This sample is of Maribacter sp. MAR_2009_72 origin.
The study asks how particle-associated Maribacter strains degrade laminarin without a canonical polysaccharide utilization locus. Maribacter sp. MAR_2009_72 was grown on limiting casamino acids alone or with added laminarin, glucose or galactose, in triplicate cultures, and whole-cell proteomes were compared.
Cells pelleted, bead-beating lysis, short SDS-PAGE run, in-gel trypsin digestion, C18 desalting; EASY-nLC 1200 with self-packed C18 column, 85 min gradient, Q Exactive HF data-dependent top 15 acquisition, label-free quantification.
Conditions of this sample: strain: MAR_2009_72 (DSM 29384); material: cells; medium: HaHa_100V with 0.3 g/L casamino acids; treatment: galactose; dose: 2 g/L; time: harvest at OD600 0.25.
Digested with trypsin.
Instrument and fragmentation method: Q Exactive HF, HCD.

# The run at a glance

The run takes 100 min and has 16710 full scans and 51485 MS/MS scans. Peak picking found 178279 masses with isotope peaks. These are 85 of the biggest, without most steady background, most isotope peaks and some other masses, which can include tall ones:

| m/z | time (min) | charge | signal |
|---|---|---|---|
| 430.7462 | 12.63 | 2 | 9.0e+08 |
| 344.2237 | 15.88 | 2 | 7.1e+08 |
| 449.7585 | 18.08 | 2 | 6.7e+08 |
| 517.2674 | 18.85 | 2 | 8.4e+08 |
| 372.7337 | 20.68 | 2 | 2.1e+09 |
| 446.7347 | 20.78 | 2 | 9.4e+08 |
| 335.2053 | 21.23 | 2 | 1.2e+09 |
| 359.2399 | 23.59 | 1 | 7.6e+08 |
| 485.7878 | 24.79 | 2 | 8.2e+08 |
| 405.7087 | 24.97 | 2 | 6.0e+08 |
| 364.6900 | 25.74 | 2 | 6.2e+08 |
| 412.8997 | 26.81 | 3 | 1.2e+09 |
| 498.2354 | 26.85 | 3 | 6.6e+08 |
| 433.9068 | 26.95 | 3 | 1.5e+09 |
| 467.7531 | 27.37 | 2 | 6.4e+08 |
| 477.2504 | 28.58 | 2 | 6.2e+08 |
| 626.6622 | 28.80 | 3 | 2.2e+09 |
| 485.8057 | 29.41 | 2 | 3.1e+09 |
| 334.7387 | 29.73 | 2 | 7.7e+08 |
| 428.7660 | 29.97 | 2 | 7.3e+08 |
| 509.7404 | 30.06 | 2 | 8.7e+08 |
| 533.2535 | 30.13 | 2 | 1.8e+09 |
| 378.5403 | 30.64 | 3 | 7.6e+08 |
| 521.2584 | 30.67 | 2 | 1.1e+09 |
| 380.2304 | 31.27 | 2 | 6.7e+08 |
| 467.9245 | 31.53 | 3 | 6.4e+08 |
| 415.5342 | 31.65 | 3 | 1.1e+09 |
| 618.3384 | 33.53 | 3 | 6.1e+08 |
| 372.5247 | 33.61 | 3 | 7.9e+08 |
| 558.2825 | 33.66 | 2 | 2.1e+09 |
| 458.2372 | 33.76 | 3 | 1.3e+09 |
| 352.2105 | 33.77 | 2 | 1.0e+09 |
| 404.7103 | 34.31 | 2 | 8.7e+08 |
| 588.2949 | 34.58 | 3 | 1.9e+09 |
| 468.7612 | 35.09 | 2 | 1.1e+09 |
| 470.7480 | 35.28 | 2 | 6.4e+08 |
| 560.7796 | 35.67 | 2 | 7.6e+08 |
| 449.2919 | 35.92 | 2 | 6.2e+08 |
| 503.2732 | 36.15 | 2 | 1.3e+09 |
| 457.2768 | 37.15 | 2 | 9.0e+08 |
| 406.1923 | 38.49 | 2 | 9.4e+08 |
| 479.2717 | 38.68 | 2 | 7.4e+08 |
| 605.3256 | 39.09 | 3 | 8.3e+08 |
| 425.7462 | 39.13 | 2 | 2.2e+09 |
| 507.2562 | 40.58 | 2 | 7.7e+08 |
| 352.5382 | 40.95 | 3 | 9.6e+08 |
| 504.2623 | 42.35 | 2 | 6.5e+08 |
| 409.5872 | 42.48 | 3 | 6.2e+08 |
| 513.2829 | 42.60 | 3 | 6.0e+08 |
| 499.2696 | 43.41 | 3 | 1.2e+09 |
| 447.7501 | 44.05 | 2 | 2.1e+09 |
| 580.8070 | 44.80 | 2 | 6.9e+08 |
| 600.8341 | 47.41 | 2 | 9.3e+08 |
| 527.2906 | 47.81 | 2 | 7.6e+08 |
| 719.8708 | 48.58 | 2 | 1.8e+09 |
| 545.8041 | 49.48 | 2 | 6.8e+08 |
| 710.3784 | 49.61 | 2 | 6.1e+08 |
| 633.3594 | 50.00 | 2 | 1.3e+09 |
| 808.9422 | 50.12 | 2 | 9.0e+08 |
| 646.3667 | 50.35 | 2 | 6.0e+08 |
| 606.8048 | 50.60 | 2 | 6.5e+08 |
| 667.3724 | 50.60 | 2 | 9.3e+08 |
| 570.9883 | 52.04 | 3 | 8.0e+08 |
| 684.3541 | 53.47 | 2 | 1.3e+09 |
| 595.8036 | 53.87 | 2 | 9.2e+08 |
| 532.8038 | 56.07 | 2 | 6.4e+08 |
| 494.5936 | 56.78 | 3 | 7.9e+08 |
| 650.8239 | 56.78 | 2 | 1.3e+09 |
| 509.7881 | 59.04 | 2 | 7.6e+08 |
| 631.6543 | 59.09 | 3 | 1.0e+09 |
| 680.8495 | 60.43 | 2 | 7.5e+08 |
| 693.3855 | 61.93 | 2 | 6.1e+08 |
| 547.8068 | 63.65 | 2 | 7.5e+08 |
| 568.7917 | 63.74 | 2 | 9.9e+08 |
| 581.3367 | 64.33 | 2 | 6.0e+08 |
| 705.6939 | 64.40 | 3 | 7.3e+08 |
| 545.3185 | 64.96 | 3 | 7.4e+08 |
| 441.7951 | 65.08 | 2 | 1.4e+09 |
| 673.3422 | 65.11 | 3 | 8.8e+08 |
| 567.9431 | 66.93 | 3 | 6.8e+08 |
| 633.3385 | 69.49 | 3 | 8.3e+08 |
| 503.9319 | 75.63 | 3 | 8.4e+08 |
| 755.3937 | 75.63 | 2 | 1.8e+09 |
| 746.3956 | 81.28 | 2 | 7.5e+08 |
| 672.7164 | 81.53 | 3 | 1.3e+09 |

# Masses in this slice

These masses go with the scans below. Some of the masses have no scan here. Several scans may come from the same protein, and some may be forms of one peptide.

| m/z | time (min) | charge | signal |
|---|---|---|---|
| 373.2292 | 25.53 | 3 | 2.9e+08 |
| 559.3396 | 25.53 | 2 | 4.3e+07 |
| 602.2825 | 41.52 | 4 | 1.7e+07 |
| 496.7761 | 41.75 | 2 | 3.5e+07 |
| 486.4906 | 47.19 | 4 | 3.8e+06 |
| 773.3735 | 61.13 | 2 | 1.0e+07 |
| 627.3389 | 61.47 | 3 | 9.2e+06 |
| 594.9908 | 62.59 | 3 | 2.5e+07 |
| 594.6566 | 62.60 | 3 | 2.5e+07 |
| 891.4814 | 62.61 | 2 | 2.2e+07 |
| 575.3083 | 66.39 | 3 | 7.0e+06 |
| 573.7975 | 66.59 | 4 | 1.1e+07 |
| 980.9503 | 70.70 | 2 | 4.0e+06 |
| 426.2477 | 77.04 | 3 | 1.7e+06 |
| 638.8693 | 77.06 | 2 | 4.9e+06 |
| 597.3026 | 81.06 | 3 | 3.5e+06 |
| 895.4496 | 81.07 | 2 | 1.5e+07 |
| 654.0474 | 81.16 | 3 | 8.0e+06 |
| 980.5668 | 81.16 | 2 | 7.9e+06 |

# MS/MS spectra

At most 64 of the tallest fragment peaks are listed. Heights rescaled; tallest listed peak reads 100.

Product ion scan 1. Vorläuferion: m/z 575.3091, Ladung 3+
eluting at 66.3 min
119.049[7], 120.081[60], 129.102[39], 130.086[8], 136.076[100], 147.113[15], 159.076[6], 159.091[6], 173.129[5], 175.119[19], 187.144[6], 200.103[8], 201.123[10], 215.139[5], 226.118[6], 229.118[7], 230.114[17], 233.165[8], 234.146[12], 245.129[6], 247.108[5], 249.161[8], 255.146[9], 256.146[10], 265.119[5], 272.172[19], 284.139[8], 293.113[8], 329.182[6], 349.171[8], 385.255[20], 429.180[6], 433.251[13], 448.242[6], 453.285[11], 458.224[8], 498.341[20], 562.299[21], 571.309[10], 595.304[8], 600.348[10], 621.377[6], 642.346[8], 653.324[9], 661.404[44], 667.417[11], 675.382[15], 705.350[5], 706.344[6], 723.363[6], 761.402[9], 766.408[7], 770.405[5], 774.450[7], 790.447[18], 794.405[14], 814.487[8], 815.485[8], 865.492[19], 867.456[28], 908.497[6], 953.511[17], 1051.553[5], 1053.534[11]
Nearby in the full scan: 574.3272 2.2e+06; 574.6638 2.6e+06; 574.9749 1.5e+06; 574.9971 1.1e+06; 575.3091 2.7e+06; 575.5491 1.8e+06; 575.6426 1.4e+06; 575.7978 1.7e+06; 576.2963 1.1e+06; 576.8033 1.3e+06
Peak identities:
y1: 175.12
y2: 272.17
y3: 385.26
y4: 498.34
y5: 661.40
y6: 790.45
y7: 953.51
b2: 230.11
b3: 329.18
b4: 458.22
b5: 571.31
b6: 642.35
b7: 770.41
y2-NH3: 255.15
Imm-Y: 136.08
Top candidate: TQVELAQYEYLLPR as its M+1 isotope (very strong)
Source protein: GTPase HflX (hflX, A0A1H4LE97, Maribacter dokdonensis)

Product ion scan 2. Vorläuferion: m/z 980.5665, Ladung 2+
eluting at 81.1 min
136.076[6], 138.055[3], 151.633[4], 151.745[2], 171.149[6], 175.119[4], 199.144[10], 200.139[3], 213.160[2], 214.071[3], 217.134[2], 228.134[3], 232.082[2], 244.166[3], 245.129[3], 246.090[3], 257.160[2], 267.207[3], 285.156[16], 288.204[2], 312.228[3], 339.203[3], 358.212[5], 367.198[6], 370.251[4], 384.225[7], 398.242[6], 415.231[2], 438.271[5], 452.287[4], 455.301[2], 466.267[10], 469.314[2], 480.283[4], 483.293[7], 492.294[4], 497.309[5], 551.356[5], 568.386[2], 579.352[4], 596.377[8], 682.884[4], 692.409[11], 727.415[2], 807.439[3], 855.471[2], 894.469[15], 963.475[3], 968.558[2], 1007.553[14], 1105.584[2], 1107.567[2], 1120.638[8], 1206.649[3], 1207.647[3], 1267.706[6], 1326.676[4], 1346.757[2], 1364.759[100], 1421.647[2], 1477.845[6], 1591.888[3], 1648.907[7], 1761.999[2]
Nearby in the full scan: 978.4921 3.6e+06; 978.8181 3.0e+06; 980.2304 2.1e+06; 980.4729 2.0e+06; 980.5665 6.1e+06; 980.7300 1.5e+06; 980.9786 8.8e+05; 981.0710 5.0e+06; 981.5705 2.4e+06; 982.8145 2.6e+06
Peak identities:
y1: 175.12
y2: 288.20
y4: 492.29
y6: 692.41
y7: 807.44
y8: 894.47
y9: 1007.55
y10: 1120.64
y11: 1267.71
y12: 1364.76
y12^2: 682.88
y13: 1477.85
y14: 1591.89
y15: 1648.91
y16: 1762.00
b2: 199.14
b3: 312.23
b5: 483.29
b6: 596.38
y12-H2O: 1346.76
b5-NH3: 466.27
b6-NH3: 579.35
a2: 171.15
a5: 455.30
a6: 568.39
NL-CO internal: 200.14
VL internal: 213.16
PF-CO internal: 217.13
NL internal: 228.13
PF internal: 245.13
LGN internal: 285.16
LPF internal: 358.21
VLGN internal: 384.23
LGNL internal: 398.24
Top candidate: VVLGNLPFLLSDTVGFIR (weak); VVIGNLPFLLSDTVGFIR (weak)
Source protein: GTPase HflX (hflX, A0A1H4LE97, Maribacter dokdonensis)

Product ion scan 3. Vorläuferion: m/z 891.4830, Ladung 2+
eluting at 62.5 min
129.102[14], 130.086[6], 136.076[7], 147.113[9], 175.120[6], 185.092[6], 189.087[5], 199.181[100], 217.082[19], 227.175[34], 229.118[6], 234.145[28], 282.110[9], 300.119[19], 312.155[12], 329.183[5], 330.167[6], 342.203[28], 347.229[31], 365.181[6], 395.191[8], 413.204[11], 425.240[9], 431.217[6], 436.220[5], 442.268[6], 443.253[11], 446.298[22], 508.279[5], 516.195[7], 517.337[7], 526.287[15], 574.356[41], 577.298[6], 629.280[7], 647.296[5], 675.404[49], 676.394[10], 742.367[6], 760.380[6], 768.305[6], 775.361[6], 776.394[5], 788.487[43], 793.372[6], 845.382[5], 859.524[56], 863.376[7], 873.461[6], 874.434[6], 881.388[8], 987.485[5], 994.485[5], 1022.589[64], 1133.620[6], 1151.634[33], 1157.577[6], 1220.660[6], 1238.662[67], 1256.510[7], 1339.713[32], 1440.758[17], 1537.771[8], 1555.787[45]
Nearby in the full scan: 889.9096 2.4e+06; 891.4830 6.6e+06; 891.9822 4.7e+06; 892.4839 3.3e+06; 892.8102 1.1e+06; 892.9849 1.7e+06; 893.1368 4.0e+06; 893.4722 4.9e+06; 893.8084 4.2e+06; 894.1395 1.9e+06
Peak identities:
y1: 147.11
y2: 234.15
y3: 347.23
y4: 446.30
y5: 517.34
y6: 574.36
y7: 675.40
y8: 788.49
y9: 859.52
y10: 1022.59
y11: 1151.63
y12: 1238.66
y13: 1339.71
y14: 1440.76
y15: 1555.79
b2: 227.18
b3: 342.20
b4: 443.25
b7: 760.38
y1-H2O: 129.10
y1-NH3: 130.09
y11-H2O: 1133.62
y12-H2O: 1220.66
y15-H2O: 1537.77
b4-H2O: 425.24
b5-H2O: 526.29
b7-H2O: 742.37
a2: 199.18
TS internal: 189.09
DT internal: 217.08
ID internal: 229.12
IDT-H2O internal: 312.16
TGAV internal: 329.18
IDT internal: 330.17
IDTT internal: 431.22
Imm-Y: 136.08
Top candidate: LIDTTSEYALTGAVLSK (very strong)

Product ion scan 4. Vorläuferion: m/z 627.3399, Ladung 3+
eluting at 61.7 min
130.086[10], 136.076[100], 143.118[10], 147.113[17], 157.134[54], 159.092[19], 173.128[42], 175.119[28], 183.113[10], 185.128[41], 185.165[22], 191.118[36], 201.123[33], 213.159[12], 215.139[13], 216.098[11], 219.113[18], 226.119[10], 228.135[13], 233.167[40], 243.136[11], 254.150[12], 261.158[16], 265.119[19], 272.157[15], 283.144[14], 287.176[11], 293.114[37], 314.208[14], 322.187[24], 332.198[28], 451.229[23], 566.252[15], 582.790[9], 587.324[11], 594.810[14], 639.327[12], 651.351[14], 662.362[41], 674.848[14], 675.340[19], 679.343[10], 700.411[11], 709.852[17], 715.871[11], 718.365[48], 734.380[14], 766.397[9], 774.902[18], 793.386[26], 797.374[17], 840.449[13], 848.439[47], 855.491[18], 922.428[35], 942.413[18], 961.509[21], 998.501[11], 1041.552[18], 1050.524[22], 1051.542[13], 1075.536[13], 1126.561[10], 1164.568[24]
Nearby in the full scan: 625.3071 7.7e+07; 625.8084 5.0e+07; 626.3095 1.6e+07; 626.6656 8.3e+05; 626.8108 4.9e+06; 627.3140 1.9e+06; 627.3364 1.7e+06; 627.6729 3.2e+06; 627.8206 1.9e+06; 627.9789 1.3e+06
Peak identities:
y1: 175.12
y2: 322.19
y3: 451.23
y3^2: 226.12
y4: 566.25
y5: 679.34
y6: 793.39
y7: 922.43
y8: 1050.52
y9: 1164.57
y9^2: 582.79
y10^2: 639.33
y11^2: 674.85
y12^2: 718.37
y13^2: 774.90
y14^2: 848.44
b2: 185.13
b3: 332.20
y12-NH3^2: 709.85
y13-NH3^2: 766.40
a2: 157.13
Top candidate: AIFISALNKENLDEFR (weak); ALFISALNKENLDEFR (weak)
Source protein: GTPase HflX (hflX, A0A1H4LE97, Maribacter dokdonensis)
Probable second peptide in the scan: SILVLEVQSHVGENTVR/3 at m/z 627.35, with b2 201.12, b3 314.21, y6 675.34, y9 998.50, y10 1126.56

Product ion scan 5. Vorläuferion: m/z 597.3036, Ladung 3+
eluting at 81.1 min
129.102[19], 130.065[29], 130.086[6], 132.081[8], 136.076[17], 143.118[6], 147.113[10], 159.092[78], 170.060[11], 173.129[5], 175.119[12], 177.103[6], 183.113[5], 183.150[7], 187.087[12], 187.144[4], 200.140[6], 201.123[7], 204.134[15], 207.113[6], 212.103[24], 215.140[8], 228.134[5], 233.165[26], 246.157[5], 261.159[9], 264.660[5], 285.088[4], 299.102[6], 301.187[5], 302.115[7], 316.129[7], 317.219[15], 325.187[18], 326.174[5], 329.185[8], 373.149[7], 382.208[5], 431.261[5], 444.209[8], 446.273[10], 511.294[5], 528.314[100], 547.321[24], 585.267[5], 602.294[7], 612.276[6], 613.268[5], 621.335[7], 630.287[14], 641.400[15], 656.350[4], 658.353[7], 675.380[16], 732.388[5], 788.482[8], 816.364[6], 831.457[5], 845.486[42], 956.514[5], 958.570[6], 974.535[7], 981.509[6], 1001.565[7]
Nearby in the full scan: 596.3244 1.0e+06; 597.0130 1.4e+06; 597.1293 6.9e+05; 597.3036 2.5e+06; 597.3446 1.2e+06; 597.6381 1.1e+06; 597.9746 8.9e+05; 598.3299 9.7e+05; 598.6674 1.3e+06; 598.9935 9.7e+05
Peak identities:
y1: 147.11
y2: 204.13
y3: 317.22
y4: 431.26
y5: 528.31
y5^2: 264.66
y6: 641.40
y8: 845.49
y9: 974.54
b2: 302.12
b3: 373.15
b6: 630.29
b7: 816.36
y1-H2O: 129.10
y1-NH3: 130.09
y5-NH3: 511.29
y9-H2O: 956.51
b6-H2O: 612.28
a6: 602.29
NI-CO internal: 200.14
PN internal: 212.10
NI internal: 228.13
FI-CO internal: 233.17
FI internal: 261.16
WE internal: 316.13
IPN internal: 325.19
PNIG internal: 382.21
Imm-W: 159.09
Top candidate: WDASGIWEGFIPNIGK (very strong)

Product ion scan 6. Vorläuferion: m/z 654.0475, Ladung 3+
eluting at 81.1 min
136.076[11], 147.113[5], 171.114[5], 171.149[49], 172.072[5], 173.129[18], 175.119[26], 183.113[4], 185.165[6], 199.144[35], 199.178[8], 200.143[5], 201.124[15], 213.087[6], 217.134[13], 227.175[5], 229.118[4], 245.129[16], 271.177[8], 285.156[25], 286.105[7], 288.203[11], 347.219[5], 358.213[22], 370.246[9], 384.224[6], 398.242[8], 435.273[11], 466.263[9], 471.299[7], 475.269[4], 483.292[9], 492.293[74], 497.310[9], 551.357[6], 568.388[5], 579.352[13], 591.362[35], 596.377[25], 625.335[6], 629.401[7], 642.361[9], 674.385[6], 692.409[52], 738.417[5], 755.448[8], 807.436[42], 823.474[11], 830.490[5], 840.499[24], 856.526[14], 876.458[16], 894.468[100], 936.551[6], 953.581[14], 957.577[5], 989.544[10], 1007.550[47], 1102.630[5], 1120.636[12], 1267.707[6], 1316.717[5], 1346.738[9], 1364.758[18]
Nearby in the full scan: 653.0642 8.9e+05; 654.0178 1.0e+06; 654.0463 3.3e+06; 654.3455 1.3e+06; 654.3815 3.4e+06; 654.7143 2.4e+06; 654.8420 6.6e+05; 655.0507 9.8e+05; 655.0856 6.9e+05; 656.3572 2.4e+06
Peak identities:
y1: 175.12
y2: 288.20
y3: 435.27
y4: 492.29
y5: 591.36
y6: 692.41
y7: 807.44
y8: 894.47
y9: 1007.55
y10: 1120.64
y11: 1267.71
y12: 1364.76
b2: 199.14
b5: 483.29
b6: 596.38
b8: 840.50
b9: 953.58
y2-NH3: 271.18
y4-NH3: 475.27
y8-H2O: 876.46
y9-H2O: 989.54
y10-H2O: 1102.63
y12-H2O: 1346.74
b5-NH3: 466.26
b6-NH3: 579.35
b8-NH3: 823.47
b9-NH3: 936.55
a2: 171.15
LG internal: 171.11
GN internal: 172.07
LS-CO internal: 173.13
LS-H2O internal: 183.11
LS internal: 201.12
PF-CO internal: 217.13
LL internal: 227.18
PF internal: 245.13
LGN internal: 285.16
LPF internal: 358.21
VLGN internal: 384.22
LGNL internal: 398.24
LPFL internal: 471.30
Top candidate: VVLGNLPFLLSDTVGFIR (weak); VVIGNLPFLLSDTVGFIR (weak)
Source protein: GTPase HflX (hflX, A0A1H4LE97, Maribacter dokdonensis)

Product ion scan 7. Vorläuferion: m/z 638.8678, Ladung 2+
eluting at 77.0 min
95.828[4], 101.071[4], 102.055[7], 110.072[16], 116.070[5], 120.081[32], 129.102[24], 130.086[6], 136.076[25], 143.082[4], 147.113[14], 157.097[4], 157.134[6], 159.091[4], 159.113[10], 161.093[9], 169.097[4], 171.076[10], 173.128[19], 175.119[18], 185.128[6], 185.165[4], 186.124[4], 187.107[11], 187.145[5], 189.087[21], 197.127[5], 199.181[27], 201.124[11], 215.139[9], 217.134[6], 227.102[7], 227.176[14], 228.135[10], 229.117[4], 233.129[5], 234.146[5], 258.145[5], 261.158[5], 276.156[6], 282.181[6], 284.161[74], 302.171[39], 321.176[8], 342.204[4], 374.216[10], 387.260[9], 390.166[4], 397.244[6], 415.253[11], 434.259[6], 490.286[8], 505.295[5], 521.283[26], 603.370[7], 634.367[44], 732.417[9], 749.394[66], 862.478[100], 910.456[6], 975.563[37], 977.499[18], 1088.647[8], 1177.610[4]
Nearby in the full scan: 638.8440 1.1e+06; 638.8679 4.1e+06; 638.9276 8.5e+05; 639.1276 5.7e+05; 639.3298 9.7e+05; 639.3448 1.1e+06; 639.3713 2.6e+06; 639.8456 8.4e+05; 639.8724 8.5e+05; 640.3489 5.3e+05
Peak identities:
y1: 175.12
y3: 374.22
y4: 521.28
y5: 634.37
y6: 749.39
y7: 862.48
y8: 975.56
y9: 1088.65
b2: 189.09
b3: 302.17
b4: 415.25
b2-H2O: 171.08
b3-H2O: 284.16
b4-H2O: 397.24
a2: 161.09
a4: 387.26
SL-CO internal: 173.13
LI-CO internal: 199.18
SL internal: 201.12
LI internal: 227.18
LD internal: 229.12
IF internal: 261.16
ILD internal: 342.20
Imm-Q: 101.07
Imm-F: 120.08
Top candidate: TSLILDIFAQR (very strong)
Source protein: GTPase HflX (hflX, A0A1H4LE97, Maribacter dokdonensis)

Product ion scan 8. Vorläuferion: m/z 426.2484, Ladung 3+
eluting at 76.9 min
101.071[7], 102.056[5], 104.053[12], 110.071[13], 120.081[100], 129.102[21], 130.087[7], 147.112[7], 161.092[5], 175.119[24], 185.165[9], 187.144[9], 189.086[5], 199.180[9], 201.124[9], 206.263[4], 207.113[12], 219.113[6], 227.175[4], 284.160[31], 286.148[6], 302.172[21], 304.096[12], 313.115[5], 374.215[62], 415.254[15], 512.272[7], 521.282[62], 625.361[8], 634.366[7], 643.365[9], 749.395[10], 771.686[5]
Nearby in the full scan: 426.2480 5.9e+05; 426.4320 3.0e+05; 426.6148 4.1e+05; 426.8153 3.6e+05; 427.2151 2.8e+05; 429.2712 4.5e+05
Same neutral mass as scan 7, at another charge and at about the same time. The peaks in common include that scan's b2, b3, b4, y1, y3, y4, y5 and y6.
Peak identities:
y1: 175.12
y3: 374.22
y4: 521.28
y5: 634.37
y6: 749.40
b2: 189.09
b3: 302.17
b4: 415.25
b6: 643.37
y2-NH3: 286.15
b3-H2O: 284.16
b6-H2O: 625.36
a2: 161.09
LI-CO internal: 199.18
SL internal: 201.12
FA internal: 219.11
LI internal: 227.18
Imm-Q: 101.07
Imm-F: 120.08
Top candidate: TSLILDIFAQR (very strong)
Source protein: GTPase HflX (hflX, A0A1H4LE97, Maribacter dokdonensis)

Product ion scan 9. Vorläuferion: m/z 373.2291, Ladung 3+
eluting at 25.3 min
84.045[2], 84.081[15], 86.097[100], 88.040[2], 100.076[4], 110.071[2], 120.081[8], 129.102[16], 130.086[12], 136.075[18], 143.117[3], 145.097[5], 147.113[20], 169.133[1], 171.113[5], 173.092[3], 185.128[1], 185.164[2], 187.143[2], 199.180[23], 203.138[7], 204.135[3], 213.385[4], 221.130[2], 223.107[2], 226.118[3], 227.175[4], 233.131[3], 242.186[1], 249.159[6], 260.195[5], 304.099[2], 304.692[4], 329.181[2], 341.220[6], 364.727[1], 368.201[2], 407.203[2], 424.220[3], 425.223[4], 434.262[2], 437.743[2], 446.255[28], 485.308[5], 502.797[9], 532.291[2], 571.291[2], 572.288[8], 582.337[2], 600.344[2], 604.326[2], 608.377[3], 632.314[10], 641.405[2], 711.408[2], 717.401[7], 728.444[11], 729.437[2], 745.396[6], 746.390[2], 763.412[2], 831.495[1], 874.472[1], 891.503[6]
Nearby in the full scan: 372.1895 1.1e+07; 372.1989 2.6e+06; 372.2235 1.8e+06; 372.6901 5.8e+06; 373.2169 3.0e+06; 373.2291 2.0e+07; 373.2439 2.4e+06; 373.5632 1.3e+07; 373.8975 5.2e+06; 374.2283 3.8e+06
Peak identities:
y1: 147.11
y2: 260.20
y4: 485.31
y5: 641.41
y6: 728.44
y6^2: 364.73
y7: 891.50
y7^2: 446.26
y8^2: 502.80
b2: 227.18
y1-H2O: 129.10
y1-NH3: 130.09
y2-H2O: 242.19
y6-NH3: 711.41
y7-NH3: 874.47
y7-NH3^2: 437.74
a2: 199.18
PQ internal: 226.12
YSR internal: 407.20
Imm-Q-NH3: 84.05
Imm-K-NH3: 84.08
Imm-L/I: 86.10
Imm-Y: 136.08
Top candidate: IIYSRPQLK (very strong)

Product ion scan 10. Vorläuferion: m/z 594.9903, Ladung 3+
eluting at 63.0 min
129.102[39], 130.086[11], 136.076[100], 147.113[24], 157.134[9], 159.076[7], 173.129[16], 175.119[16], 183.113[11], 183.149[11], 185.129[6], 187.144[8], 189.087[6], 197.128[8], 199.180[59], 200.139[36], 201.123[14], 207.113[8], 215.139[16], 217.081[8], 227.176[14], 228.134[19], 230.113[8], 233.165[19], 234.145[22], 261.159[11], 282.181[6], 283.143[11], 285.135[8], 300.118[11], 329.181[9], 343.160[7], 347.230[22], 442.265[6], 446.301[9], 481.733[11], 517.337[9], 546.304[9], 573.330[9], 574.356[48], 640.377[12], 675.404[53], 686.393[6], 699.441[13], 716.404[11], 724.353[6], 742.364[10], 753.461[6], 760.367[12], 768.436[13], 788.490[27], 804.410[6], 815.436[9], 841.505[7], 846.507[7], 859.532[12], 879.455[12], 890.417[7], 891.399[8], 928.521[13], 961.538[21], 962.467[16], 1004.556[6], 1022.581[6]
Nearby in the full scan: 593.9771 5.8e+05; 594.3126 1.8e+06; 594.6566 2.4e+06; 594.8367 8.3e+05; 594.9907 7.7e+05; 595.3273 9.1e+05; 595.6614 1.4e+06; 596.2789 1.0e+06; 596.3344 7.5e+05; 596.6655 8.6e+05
Peak identities:
y1: 147.11
y2: 234.15
y3: 347.23
y4: 446.30
y5: 517.34
y6: 574.36
y7: 675.40
y8: 788.49
y9: 859.53
y10: 1022.58
b2: 227.18
b7: 760.37
y1-H2O: 129.10
y1-NH3: 130.09
y4-NH3^2: 215.14
y9-H2O: 841.51
b7-H2O: 742.36
a2: 199.18
AL-CO internal: 157.13
TG internal: 159.08
LS-CO internal: 173.13
LS-H2O internal: 183.11
AL internal: 185.13
TS internal: 189.09
LS internal: 201.12
DT internal: 217.08
GAV internal: 228.13
TGA internal: 230.11
TGAV internal: 329.18
Imm-Y: 136.08
Top candidate: LIDTTSEYALTGAVLSK as its M+1 isotope (very strong)

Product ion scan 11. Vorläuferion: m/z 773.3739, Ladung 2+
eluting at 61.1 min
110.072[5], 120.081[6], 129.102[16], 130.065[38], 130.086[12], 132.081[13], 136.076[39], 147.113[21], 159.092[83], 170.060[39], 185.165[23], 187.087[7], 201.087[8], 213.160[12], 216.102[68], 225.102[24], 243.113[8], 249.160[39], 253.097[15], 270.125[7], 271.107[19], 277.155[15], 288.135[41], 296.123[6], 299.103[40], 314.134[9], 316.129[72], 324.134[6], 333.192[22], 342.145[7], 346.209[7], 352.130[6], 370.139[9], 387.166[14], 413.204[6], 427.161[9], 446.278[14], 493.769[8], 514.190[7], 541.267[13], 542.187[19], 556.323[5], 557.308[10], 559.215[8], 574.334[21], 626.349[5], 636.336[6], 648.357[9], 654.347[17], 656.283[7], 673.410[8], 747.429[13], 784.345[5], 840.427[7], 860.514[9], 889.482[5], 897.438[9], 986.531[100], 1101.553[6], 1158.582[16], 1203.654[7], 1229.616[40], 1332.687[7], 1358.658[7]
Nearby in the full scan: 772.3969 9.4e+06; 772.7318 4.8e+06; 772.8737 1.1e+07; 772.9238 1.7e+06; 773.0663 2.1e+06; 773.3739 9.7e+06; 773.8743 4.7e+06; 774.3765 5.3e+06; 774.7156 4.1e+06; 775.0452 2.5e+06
Peak identities:
y1: 147.11
y2: 333.19
y3: 446.28
y4: 574.33
y7: 889.48
y8: 986.53
y8^2: 493.77
y9: 1101.55
y10: 1158.58
y11: 1229.62
y12: 1358.66
b2: 316.13
b3: 387.17
b5: 559.22
y1-H2O: 129.10
y1-NH3: 130.09
y4-H2O: 556.32
y4-NH3: 557.31
a2: 288.14
EA internal: 201.09
PDT-H2O internal: 296.12
PDT internal: 314.13
PDTV internal: 413.20
PDTVQL internal: 654.35
Imm-W: 159.09
Top candidate: WEAGDPDTVQLWK as its M+1 isotope (very strong)

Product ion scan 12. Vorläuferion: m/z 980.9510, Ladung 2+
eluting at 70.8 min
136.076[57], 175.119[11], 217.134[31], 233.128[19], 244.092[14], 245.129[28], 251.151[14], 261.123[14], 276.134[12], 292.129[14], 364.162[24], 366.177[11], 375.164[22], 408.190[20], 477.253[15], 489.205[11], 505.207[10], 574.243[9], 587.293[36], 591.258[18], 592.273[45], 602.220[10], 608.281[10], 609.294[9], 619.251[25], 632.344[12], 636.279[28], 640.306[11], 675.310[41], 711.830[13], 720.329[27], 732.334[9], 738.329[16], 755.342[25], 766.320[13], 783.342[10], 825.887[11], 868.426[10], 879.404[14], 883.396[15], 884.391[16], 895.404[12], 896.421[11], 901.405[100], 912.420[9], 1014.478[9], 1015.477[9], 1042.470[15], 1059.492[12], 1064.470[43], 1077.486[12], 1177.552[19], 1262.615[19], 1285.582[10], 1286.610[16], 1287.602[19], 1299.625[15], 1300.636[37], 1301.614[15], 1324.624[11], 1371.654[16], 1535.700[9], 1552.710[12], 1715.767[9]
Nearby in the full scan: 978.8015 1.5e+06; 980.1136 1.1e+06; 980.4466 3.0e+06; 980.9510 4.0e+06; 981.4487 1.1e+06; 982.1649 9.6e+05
Peak identities:
y11^2: 720.33
b2: 245.13
b3: 408.19
b5: 636.28
b6: 783.34
b7: 896.42
b8: 1059.49
b10: 1285.58
b11^2: 711.83
b13^2: 825.89
y7-H2O: 884.39
y12-H2O: 1535.70
b4-NH3: 505.21
b5-NH3: 619.25
b6-NH3: 766.32
b7-NH3: 879.40
b8-NH3: 1042.47
a2: 217.13
a5: 608.28
PEH internal: 364.16
HLD internal: 366.18
PYN internal: 375.16
PEHLD internal: 592.27
Imm-Y: 136.08
Top candidate: FPYNNFLYPEHLDEY (strong)
Source protein: GTPase HflX (hflX, A0A1H4LE97, Maribacter dokdonensis)

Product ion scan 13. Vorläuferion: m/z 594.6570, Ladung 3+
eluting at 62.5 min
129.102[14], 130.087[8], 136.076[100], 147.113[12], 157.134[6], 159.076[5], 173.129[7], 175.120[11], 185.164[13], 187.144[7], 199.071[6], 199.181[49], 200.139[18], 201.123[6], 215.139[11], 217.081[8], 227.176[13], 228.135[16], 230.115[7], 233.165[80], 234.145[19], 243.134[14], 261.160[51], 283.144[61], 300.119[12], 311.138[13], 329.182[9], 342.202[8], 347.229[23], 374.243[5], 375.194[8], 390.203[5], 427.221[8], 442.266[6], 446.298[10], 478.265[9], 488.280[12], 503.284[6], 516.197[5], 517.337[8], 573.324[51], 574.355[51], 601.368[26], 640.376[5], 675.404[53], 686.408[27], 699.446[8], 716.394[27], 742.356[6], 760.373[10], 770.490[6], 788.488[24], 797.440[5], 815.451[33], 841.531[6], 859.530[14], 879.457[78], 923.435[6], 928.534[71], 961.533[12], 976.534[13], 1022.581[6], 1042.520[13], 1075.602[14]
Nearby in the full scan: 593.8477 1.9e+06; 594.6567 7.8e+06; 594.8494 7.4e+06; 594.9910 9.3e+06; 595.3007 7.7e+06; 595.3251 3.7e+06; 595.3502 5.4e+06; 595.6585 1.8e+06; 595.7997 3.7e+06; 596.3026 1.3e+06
The same neutral mass as scan 3, at another charge and at about the same time. Recurring here: that scan's y3, y4, y5, y6, y7, y8, y9 and y10.
Peak identities:
y1: 147.11
y2: 234.15
y3: 347.23
y4: 446.30
y5: 517.34
y6: 574.36
y7: 675.40
y8: 788.49
y9: 859.53
y10: 1022.58
b2: 227.18
b3: 342.20
b7: 760.37
b8: 923.44
y1-H2O: 129.10
y1-NH3: 130.09
y4-NH3^2: 215.14
y10-NH3^2: 503.28
b7-H2O: 742.36
a2: 199.18
GAV internal: 228.14
TGA internal: 230.12
TGAV internal: 329.18
Imm-Y: 136.08
Top candidate: LIDTTSEYALTGAVLSK (very strong)
Probable second peptide in the scan: IFLELPTVEK/2 at m/z 594.85, with b2 261.16, b3 374.24, y5 573.32, y6 686.41, y7 815.45, y8 928.53, y9 1075.60

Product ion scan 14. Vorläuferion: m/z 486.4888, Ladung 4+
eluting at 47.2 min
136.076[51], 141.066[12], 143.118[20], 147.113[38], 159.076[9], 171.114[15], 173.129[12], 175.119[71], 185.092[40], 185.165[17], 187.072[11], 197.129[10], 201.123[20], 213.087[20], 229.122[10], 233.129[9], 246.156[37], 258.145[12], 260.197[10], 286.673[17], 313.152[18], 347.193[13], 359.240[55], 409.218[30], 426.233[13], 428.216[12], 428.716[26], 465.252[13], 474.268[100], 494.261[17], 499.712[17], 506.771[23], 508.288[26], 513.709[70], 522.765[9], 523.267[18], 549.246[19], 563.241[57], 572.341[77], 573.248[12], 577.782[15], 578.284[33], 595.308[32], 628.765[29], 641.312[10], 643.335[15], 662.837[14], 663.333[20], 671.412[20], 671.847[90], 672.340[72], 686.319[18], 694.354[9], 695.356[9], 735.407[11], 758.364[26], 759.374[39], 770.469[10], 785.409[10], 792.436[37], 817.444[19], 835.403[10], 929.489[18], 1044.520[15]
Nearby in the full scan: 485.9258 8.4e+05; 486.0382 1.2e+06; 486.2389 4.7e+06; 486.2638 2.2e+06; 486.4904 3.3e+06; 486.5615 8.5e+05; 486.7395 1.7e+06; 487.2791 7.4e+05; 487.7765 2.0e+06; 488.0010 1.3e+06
Peak identities:
y1: 175.12
y2: 246.16
y3: 359.24
y4: 474.27
b2: 187.07
b9^2: 513.71
b10^2: 563.24
b11^2: 628.77
y4-NH3^2: 229.12
a2: 159.08
Top candidate: ADDKENSEHVMLVDLAR as its M+1 isotope (very strong)

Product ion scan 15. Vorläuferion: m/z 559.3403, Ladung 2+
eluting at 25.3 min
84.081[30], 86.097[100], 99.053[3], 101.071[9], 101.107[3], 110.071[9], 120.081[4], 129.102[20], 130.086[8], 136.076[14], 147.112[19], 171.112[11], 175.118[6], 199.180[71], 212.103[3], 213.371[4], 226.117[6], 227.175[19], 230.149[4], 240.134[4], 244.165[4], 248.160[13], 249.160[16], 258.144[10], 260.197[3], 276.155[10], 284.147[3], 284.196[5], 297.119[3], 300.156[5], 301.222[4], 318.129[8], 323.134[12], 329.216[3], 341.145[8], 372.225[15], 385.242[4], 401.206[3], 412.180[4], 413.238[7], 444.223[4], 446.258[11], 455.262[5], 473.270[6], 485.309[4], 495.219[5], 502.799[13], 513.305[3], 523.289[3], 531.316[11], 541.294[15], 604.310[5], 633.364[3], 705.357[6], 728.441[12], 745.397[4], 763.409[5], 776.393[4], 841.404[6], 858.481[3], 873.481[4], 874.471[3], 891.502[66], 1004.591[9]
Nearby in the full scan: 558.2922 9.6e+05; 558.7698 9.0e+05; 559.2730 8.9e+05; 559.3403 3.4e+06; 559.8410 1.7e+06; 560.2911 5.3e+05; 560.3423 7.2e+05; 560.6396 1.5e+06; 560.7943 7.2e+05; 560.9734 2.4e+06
The same neutral mass as scan 9, in a different charge state and at about the same time. Shared peaks include that scan's b2, y1, y2, y4, y6, y7, y7^2 and y8^2.
Peak identities:
y1: 147.11
y2: 260.20
y4: 485.31
y6: 728.44
y7: 891.50
y7^2: 446.26
y8: 1004.59
y8^2: 502.80
b2: 227.18
b5: 633.36
b7: 858.48
y1-H2O: 129.10
y1-NH3: 130.09
y7-NH3: 874.47
b3-H2O: 372.23
a2: 199.18
PQ internal: 226.12
Imm-K-NH3: 84.08
Imm-L/I: 86.10
Imm-Q: 101.07
Imm-K: 101.11
Imm-Y: 136.08
Top candidate: IIYSRPQLK (very strong)

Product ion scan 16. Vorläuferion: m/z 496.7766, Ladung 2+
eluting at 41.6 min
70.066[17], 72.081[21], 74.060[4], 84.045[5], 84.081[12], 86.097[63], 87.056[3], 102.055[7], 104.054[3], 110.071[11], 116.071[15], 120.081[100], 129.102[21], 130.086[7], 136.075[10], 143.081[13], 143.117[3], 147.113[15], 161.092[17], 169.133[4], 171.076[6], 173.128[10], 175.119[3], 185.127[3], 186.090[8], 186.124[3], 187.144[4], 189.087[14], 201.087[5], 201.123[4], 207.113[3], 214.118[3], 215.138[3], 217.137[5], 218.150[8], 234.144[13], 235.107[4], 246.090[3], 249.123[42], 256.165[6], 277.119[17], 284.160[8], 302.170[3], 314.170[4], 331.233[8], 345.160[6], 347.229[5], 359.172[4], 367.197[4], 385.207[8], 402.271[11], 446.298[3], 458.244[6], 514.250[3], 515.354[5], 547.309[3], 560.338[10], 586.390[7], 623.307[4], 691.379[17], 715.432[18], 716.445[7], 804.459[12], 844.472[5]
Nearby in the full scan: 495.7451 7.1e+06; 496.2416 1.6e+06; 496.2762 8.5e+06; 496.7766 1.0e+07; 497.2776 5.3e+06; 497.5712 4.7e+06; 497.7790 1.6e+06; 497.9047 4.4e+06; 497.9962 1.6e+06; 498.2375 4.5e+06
Peak identities:
y1: 147.11
y2: 234.14
y3: 347.23
y4: 446.30
y5: 560.34
y6: 691.38
y7: 804.46
b2: 189.09
b3: 302.17
y1-H2O: 129.10
y1-NH3: 130.09
y4-NH3^2: 215.14
b2-H2O: 171.08
b3-H2O: 284.16
a2: 161.09
MNV internal: 345.16
LMN internal: 359.17
LMNV internal: 458.24
Imm-V: 72.08
Imm-T: 74.06
Imm-K-NH3: 84.08
Imm-L/I: 86.10
Imm-N: 87.06
Imm-M: 104.05
Top candidate: STLMNVISK (very strong)
Source protein: GTPase HflX (hflX, A0A1H4LE97, Maribacter dokdonensis)

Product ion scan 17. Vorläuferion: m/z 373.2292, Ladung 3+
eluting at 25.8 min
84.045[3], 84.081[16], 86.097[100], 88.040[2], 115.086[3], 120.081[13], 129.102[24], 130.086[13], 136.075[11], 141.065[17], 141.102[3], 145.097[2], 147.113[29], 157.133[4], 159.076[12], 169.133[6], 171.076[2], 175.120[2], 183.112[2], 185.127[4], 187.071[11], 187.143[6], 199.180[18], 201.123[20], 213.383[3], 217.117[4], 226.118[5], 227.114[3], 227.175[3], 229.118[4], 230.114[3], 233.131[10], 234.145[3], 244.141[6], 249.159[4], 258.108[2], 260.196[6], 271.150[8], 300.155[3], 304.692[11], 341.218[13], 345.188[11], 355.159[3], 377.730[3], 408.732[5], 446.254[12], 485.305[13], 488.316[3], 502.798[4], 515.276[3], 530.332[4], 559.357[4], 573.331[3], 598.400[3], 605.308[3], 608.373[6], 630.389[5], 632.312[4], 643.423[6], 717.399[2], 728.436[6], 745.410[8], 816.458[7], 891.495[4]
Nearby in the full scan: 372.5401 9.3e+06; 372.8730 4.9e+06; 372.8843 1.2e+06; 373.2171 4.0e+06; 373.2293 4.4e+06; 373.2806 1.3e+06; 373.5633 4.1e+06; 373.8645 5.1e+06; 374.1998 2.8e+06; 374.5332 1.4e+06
Same neutral mass as scan 15, in a different charge state. The peaks in common include scan 15's b2, y1, y2, y4, y6, y7, y7^2 and y8^2.
Peak identities:
y1: 147.11
y2: 260.20
y4: 485.31
y6: 728.44
y7: 891.50
y7^2: 446.25
y8^2: 502.80
b2: 227.18
y1-H2O: 129.10
y1-NH3: 130.09
a2: 199.18
PQ internal: 226.12
SR internal: 244.14
Imm-Q-NH3: 84.05
Imm-K-NH3: 84.08
Imm-L/I: 86.10
Imm-Y: 136.08
Top candidate: IIYSRPQLK (very strong)
Probable second peptide in the scan: ADIADAANKVK/3 at m/z 372.54, with b2 187.07, b3 300.16, y4 488.32, y5 559.36, y6 630.39, y8 816.46

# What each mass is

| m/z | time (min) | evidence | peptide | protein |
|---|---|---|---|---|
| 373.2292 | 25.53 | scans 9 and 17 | IIYSRPQLK | - |
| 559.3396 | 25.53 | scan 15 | IIYSRPQLK | - |
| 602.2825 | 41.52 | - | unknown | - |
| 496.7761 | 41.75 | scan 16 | STLMNVISK | hflX |
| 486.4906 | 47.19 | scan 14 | ADDKENSEHVMLVDLAR as its M+1 isotope | - |
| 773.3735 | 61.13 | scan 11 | WEAGDPDTVQLWK as its M+1 isotope | - |
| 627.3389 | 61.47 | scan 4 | AIFISALNKENLDEFR (I or L uncertain) | hflX |
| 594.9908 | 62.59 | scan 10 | LIDTTSEYALTGAVLSK as its M+1 isotope | - |
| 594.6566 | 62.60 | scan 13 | LIDTTSEYALTGAVLSK | - |
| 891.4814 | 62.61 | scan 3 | LIDTTSEYALTGAVLSK | - |
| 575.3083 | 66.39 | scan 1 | TQVELAQYEYLLPR as its M+1 isotope | hflX |
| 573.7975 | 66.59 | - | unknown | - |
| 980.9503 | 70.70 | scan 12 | FPYNNFLYPEHLDEY | hflX |
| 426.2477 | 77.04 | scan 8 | TSLILDIFAQR | hflX |
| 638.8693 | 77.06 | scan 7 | TSLILDIFAQR | hflX |
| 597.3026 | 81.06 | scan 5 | WDASGIWEGFIPNIGK | - |
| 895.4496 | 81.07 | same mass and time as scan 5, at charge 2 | WDASGIWEGFIPNIGK | - |
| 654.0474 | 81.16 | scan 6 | VVLGNLPFLLSDTVGFIR (I or L uncertain) | hflX |
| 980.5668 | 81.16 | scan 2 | VVLGNLPFLLSDTVGFIR (I or L uncertain) | hflX |

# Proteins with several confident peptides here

- Scans 1, 2, 4, 6, 7, 8, 12 and 16: 6 peptides of GTPase HflX (hflX, A0A1H4LE97, Maribacter dokdonensis). These scans cover residues 108-118, 126-139, 213-221, 241-258, 359-374 and 389-403 of its 403 residues.